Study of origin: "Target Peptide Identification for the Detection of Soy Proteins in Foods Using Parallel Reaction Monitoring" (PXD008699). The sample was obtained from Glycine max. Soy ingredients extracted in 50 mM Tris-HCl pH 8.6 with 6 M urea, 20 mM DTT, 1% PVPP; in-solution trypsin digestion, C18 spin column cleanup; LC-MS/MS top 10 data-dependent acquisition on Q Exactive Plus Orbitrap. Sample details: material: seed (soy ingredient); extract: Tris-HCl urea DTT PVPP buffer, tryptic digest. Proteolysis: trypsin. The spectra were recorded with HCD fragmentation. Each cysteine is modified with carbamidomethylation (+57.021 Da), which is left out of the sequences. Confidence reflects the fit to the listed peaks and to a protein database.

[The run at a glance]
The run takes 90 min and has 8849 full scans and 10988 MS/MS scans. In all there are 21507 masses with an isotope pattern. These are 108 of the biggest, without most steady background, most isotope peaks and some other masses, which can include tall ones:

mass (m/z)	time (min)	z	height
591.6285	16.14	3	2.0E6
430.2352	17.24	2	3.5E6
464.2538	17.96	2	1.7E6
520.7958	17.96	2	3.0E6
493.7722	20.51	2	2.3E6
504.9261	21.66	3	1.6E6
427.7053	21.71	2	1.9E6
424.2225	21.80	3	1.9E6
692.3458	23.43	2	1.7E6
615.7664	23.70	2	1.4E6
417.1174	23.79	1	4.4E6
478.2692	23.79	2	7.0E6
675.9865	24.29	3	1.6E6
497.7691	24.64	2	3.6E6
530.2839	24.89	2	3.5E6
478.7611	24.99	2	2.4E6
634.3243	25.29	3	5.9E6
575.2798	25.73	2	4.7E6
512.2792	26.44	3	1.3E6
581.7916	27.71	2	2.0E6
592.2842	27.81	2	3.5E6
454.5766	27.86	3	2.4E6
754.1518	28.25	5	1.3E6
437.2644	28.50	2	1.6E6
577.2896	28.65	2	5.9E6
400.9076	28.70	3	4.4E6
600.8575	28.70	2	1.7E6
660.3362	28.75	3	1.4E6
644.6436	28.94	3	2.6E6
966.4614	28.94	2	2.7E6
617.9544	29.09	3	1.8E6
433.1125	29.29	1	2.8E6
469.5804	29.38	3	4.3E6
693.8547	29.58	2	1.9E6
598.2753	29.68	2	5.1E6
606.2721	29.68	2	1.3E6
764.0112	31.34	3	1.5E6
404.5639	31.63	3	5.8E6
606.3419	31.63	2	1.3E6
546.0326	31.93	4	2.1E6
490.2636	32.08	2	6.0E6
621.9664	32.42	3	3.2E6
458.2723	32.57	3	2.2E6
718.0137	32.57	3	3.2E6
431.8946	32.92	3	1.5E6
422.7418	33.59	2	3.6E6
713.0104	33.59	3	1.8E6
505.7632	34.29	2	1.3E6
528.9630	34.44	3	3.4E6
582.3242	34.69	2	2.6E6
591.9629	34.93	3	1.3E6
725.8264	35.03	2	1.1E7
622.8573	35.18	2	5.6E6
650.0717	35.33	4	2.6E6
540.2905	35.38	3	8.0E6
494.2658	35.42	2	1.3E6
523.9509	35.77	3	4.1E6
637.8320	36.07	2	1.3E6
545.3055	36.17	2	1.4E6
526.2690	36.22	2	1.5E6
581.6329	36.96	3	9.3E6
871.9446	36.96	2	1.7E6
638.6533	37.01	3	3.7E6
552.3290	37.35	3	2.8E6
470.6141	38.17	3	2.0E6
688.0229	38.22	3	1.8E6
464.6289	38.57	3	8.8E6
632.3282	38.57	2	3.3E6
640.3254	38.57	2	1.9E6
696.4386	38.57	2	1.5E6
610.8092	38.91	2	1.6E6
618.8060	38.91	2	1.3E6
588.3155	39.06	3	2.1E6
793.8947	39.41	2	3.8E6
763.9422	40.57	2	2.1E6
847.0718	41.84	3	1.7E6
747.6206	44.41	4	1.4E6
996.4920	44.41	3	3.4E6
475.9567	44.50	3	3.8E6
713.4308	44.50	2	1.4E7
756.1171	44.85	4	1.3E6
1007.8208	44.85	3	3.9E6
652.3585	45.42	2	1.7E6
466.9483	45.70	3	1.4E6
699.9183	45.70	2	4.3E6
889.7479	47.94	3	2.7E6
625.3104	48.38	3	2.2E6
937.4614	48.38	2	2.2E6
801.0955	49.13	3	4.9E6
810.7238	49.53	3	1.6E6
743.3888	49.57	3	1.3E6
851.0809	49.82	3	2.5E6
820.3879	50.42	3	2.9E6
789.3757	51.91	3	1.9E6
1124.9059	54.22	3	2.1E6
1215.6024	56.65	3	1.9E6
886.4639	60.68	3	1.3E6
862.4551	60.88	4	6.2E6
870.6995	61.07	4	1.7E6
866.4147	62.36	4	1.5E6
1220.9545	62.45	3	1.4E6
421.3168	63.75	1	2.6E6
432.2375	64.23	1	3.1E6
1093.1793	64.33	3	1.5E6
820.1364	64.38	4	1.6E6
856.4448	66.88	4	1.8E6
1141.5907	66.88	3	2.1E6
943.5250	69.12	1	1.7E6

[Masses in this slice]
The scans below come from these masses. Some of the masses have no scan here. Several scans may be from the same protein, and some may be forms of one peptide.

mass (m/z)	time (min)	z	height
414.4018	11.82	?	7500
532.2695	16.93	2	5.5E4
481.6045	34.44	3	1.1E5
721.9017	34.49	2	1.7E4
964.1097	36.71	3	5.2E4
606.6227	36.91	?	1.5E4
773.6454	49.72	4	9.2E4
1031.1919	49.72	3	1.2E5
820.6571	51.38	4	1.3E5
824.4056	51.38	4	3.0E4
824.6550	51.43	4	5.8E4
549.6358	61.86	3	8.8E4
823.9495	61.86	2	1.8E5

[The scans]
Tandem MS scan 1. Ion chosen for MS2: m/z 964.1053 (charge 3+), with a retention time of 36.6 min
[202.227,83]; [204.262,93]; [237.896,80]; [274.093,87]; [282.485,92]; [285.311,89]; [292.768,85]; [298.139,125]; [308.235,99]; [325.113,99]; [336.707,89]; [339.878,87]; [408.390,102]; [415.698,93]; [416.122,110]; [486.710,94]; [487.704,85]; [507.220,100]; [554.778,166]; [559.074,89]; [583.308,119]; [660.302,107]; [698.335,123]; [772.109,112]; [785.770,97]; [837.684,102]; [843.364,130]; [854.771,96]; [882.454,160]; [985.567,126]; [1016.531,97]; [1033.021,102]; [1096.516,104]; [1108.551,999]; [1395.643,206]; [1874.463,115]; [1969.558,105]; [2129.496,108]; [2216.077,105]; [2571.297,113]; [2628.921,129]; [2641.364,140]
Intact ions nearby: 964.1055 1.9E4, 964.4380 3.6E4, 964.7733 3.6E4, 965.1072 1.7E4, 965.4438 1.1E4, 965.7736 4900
Fragment assignments: 583.308 is y5, 698.335 is y6 +D, 882.454 is y8 +AL, 1108.551 is y10 +PE, 554.778 is y10^2, 660.302 is b6, 416.122 is b4-H2O, 843.364 is b8-H2O, 298.139 is int(PEA)
Possible identities:
1. EGSCIINSTSVNAYN(deam)GNPEALDYTATK - 35%
2. EGSCIINSTSVNAYNGN(deam)PEALDYTATK - 10%
3. EGSCIINSTSVN(deam)AYNGNPEALDYTATK - 10%
Protein: Uncharacterized protein (LOC100809384, A0A0R0J965), if the peptide is right

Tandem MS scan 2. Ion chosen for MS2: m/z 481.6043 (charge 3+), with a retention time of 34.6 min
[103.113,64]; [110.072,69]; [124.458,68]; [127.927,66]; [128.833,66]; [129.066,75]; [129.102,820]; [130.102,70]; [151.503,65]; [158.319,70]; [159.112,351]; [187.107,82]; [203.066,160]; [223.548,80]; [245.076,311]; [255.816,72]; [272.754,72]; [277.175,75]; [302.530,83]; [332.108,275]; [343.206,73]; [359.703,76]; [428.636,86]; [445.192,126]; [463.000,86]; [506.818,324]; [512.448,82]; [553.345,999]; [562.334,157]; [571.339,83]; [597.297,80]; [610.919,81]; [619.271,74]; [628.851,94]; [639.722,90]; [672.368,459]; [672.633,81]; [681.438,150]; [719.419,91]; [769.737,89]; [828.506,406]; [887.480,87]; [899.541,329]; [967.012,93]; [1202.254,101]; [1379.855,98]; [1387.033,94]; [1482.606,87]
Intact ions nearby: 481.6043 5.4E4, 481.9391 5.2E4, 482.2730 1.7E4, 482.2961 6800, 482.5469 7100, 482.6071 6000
Fragment assignments: 343.206 is y3 +APR, 553.345 is y5 +PI, 277.175 is y5^2, 681.438 is y6 +K, 828.506 is y7 +F, 899.541 is y8 +A, 506.818 is y9^2 +L, 571.339 is y10^2 +E, 628.851 is y11^2 +D, 672.368 is y12^2 +S, 187.107 is b2 +VS, 562.334 is y10-H2O^2, 159.112 is a2, 203.066 is int(SD), 245.076 is int(DE), 332.108 is int(SDE), 445.192 is int(SDEL)
Possible identities:
1. VSDELAFKPIAPR - 99%
Protein: SMP domain-containing protein (LOC100809281, I1L849)

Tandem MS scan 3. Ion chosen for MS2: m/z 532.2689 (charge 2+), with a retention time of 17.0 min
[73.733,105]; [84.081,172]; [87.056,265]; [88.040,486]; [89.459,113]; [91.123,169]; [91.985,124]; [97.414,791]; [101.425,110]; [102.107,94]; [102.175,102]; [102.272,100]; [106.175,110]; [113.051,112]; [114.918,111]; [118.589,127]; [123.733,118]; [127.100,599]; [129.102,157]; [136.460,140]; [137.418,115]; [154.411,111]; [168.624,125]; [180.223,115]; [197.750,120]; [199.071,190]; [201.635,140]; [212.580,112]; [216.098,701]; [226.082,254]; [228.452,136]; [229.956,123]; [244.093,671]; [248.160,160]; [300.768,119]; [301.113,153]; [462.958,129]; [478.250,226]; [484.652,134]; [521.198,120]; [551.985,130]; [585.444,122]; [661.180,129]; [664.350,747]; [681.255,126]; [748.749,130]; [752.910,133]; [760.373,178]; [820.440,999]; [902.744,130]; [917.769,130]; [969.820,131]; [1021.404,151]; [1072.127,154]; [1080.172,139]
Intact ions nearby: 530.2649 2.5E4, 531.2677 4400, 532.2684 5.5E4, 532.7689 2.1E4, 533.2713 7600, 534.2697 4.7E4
Fragment assignments: 248.160 is y2 +TK, 478.250 is y4 +TE, 664.350 is y6 +SV, 820.440 is y8 +GV, 244.093 is b2 +NE, 301.113 is b3 +G, 129.102 is y1-H2O, 226.082 is b2-H2O, 87.056 is a1, 216.098 is a2, 84.081 is immonium K-NH3
Possible identities:
1. NEGVSVTETK - 95%
Protein: SMP domain-containing protein (LOC100809281, I1L849)

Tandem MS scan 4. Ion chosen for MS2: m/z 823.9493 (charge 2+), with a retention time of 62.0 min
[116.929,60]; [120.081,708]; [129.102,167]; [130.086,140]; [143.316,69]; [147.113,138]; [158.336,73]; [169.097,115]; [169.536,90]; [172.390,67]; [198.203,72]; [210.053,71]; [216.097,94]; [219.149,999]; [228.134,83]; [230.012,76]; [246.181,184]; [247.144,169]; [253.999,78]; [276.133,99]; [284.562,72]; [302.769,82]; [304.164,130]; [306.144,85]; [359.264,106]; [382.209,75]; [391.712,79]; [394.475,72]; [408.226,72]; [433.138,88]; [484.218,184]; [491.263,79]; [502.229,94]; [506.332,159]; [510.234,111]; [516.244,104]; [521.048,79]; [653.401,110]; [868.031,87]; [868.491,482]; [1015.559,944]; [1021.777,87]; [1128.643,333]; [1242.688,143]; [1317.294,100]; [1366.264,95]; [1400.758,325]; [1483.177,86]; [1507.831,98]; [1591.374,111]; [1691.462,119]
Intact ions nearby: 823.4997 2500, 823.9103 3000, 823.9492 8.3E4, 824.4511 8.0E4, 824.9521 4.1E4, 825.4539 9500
Fragment assignments: 147.113 is y1 +K, 246.181 is y2 +V, 359.264 is y3 +L, 506.332 is y4 +F, 653.401 is y5 +F, 868.491 is y7 +SQ, 1015.559 is y8 +F, 1128.643 is y9 +I, 1242.688 is y10 +N, 1400.758 is y12 +GT, 247.144 is b2 +VF, 304.164 is b3 +G, 129.102 is y1-H2O, 130.086 is y1-NH3, 502.229 is b5-NH3, 219.149 is a2, 216.097 is int(TN), 228.134 is int(NI), 276.133 is int(QF), 306.144 is int(FGT), 408.226 is int(FFL), 510.234 is int(FSQF), 120.081 is immonium F
Possible identities:
1. VFGTNIFSQFFLVK - 99%
Protein: Uncharacterized protein (LOC100809384, A0A0R0J965)

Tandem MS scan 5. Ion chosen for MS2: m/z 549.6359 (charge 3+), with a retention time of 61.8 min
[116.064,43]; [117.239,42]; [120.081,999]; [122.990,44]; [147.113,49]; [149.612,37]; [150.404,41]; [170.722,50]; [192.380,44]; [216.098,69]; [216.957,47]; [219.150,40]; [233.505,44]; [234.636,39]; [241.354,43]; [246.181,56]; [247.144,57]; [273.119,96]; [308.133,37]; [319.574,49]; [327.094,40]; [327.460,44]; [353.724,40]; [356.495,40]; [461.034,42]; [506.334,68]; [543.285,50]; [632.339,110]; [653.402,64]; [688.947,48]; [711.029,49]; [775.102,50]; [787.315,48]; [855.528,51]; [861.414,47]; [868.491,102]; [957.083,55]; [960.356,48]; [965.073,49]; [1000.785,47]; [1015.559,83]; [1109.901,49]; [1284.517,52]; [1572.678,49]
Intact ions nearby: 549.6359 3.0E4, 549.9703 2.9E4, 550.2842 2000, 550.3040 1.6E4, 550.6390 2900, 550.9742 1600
The same neutral mass as scan 4, in a different charge state and at about the same time. Shared peaks include that scan's b2, y1, y2, y4, y5, y7 and y8.
Fragment assignments: 147.113 is y1 +K, 246.181 is y2 +V, 506.334 is y4 +FL, 653.402 is y5 +F, 868.491 is y7 +SQ, 1015.559 is y8 +F, 247.144 is b2 +VF, 632.339 is b6, 219.150 is a2, 216.098 is int(TN), 273.119 is int(GTN), 120.081 is immonium F
Possible identities:
1. VFGTNIFSQFFLVK - 99%
Protein: Uncharacterized protein (LOC100809384, A0A0R0J965)

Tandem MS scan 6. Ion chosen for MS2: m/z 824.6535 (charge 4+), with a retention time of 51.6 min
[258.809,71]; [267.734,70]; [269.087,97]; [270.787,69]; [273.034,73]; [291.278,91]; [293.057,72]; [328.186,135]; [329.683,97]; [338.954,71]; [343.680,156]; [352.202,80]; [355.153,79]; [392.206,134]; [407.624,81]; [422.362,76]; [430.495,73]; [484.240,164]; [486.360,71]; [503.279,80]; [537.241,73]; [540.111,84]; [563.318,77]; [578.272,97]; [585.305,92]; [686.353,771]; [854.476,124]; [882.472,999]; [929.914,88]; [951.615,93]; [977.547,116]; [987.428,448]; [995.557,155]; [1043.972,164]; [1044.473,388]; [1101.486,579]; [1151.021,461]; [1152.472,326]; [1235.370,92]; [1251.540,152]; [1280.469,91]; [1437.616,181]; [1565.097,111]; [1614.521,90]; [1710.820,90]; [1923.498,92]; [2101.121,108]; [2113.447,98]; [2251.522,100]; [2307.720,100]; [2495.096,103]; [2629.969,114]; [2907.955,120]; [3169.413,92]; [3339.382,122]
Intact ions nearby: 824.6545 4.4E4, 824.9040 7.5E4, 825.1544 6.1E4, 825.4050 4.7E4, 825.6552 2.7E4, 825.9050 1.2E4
Fragment assignments: 484.240 is y4, 1152.472 is y9, 1251.540 is y10 +V, 1437.616 is y11 +W, 929.914 is y15^2, 987.428 is y16^2 +N(deam), 1043.972 is y17^2 +L, 1101.486 is y18^2 +D, 1151.021 is y19^2 +V, 686.353 is b6, 882.472 is b8 +PV, 995.557 is b9 +L, 977.547 is b9-H2O, 854.476 is a8, 328.186 is int(LVD), 585.305 is int(PLM(ox)QV), 1044.473 is y17^2 M+1
Possible identities:
1. TPLM(ox)QVPVLVDLN(deam)GNHLWVNCEQHYSSK - 85%
Protein: Basic 7S globulin 2 (Q8RVH5)

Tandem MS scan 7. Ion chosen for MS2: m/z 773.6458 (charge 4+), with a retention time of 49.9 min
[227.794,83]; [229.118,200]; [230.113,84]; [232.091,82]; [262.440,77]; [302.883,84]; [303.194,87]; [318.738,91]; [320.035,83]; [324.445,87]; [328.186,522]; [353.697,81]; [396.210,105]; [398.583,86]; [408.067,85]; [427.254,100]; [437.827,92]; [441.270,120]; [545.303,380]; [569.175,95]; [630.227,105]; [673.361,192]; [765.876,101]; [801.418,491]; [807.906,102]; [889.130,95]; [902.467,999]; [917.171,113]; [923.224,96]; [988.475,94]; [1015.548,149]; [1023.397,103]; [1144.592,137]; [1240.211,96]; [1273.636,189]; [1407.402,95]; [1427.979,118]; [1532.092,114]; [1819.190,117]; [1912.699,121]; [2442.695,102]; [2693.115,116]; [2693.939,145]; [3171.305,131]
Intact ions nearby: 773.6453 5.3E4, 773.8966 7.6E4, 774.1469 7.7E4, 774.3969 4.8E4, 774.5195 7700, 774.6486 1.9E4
Fragment assignments: 545.303 is y4, 673.361 is y5 +Q, 801.418 is y6 +Q, 902.467 is y7 +T, 1015.548 is y8 +I, 1144.592 is y9 +E, 1273.636 is y10 +E, 229.118 is b2 +LD, 328.186 is b3 +V, 441.270 is b4 +L, 807.906 is b15-H2O^2, 230.113 is int(TQ), 427.254 is int(DVLV)
Possible identities:
1. LDVLVNNAAEQHLTNSVEEITQQQLER - 90%
Protein: Uncharacterized protein (LOC100809384, A0A0R0J965)

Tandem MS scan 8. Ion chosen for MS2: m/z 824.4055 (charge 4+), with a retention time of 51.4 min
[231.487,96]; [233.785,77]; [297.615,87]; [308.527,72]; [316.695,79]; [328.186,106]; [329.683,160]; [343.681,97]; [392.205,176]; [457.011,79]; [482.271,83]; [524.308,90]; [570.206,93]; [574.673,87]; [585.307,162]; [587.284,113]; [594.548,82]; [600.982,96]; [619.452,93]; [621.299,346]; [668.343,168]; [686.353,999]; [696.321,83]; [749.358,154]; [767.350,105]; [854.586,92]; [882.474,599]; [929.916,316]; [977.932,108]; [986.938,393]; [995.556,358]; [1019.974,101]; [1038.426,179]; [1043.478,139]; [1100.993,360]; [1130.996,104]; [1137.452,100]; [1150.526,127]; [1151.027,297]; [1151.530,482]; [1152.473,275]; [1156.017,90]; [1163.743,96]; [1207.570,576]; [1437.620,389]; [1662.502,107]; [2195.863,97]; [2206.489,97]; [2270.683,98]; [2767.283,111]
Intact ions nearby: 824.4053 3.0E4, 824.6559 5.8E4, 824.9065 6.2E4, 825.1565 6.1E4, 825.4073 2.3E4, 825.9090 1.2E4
Relative to scan 6, this peptide measures about 0.99 Da lighter. Recurring here: scan 6's b6, b8, b9, y9, y11 and y15^2. Shifted by that mass, divided by the ion's charge: scan 6's y16^2 to 986.938, y17^2 to 1043.478, y18^2 to 1100.993, y19^2 to 1150.526.
Fragment assignments: 621.299 is y5, 749.358 is y6 +Q, 1038.426 is y8 +CE, 1152.473 is y9 +N, 1437.620 is y11 +WV, 929.916 is y15^2, 986.938 is y16^2 +N, 1043.478 is y17^2 +L, 1100.993 is y18^2 +D, 1150.526 is y19^2 +V, 767.350 is y19^3, 587.284 is b5, 686.353 is b6 +V, 882.474 is b8 +PV, 995.556 is b9 +L, 977.932 is y16-H2O^2, 668.343 is b6-H2O, 328.186 is int(LVD), 524.308 is int(PVLVD), 585.307 is int(PLM(ox)QV), 1151.027 is y19^2 M+1, 1151.530 is y19^2 M+2
Possible identities:
1. TPLM(ox)QVPVLVDLNGNHLWVNCEQHYSSK - 90%
Protein: Basic 7S globulin 2 (Q8RVH5)

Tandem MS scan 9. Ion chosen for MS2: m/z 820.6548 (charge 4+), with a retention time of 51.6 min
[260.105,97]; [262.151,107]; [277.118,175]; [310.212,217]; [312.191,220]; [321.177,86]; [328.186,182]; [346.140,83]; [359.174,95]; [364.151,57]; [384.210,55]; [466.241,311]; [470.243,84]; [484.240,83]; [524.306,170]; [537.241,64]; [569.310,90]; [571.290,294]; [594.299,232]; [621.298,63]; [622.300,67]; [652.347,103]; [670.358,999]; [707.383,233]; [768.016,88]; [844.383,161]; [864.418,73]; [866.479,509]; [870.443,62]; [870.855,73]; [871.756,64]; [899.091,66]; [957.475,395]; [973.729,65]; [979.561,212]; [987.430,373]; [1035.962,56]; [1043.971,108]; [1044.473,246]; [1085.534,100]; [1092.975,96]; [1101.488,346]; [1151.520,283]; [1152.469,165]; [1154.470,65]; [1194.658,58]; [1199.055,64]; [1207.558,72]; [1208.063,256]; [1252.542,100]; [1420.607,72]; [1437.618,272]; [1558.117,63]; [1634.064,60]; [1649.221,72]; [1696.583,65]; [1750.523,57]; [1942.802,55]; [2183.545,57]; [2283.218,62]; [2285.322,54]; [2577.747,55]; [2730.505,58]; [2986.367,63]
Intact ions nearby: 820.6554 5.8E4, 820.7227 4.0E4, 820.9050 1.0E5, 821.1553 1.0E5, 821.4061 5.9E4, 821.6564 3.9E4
Compared with scan 6, the neutral mass is about 15.99 Da lighter. Shared peaks include scan 6's y4, y9, y11, y16^2, y17^2 and y18^2. Shifted by that mass: scan 6's b6 to 670.358, b8 to 866.479, b9 to 979.561.
Fragment assignments: 321.177 is y3 +SSK, 484.240 is y4 +Y, 621.298 is y5 +H, 1152.469 is y9, 1437.618 is y11 +WV, 844.383 is y13^2 +HL, 987.430 is y16^2 +N(deam)GN, 1043.971 is y17^2 +L, 1101.488 is y18^2 +D, 1207.558 is y20^2 +LV, 312.191 is b3 +TPL, 571.290 is b5 +MQ, 670.358 is b6 +V, 866.479 is b8 +PV, 979.561 is b9 +L, 1092.975 is y18-NH3^2, 1199.055 is y20-NH3^2, 652.347 is b6-H2O, 260.105 is int(MQ), 310.212 is int(PVL), 328.186 is int(LVD), 359.174 is int(MQV), 470.243 is int(PLMQ), 524.306 is int(PVLVD), 569.310 is int(PLMQV), 1044.473 is y17^2 M+1
Possible identities:
1. TPLMQVPVLVDLN(deam)GNHLWVNCEQHYSSK - 80%
2. TPLMQVPVLVDLNGN(deam)HLWVNCEQHYSSK - 15%
The peaks do not settle the modification site.
Protein: Basic 7S globulin 2 (Q8RVH5)

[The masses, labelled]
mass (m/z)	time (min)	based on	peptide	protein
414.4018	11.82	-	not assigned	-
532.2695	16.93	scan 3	NEGVSVTETK	SMP domain-containing protein (I1L849)
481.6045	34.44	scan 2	VSDELAFKPIAPR	SMP domain-containing protein (I1L849)
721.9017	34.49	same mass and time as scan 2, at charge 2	VSDELAFKPIAPR	SMP domain-containing protein (I1L849)
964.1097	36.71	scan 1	EGSCIINSTSVNAYN(deam)GNPEALDYTATK (only a guess)	Uncharacterized protein (A0A0R0J965), if the peptide is right
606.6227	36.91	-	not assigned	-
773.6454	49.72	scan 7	LDVLVNNAAEQHLTNSVEEITQQQLER	Uncharacterized protein (A0A0R0J965)
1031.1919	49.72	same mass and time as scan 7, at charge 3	LDVLVNNAAEQHLTNSVEEITQQQLER	Uncharacterized protein (A0A0R0J965)
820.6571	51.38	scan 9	TPLMQVPVLVDLN(deam)GNHLWVNCEQHYSSK (site uncertain)	Basic 7S globulin 2 (Q8RVH5)
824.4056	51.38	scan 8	TPLM(ox)QVPVLVDLNGNHLWVNCEQHYSSK	Basic 7S globulin 2 (Q8RVH5)
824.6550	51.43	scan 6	TPLM(ox)QVPVLVDLN(deam)GNHLWVNCEQHYSSK	Basic 7S globulin 2 (Q8RVH5)
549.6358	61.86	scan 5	VFGTNIFSQFFLVK	Uncharacterized protein (A0A0R0J965)
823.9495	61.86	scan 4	VFGTNIFSQFFLVK	Uncharacterized protein (A0A0R0J965)

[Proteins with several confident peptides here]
- Scans 2 and 3: 2 peptides of SMP domain-containing protein (LOC100809281, I1L849). These scans cover residues 24-36 and 85-94 of its 262 residues.
- Scans 4, 5 and 7: 2 peptides of Uncharacterized protein (LOC100809384, A0A0R0J965). These scans cover residues 153-193 of its 319 residues. Scan 1 may belong here too.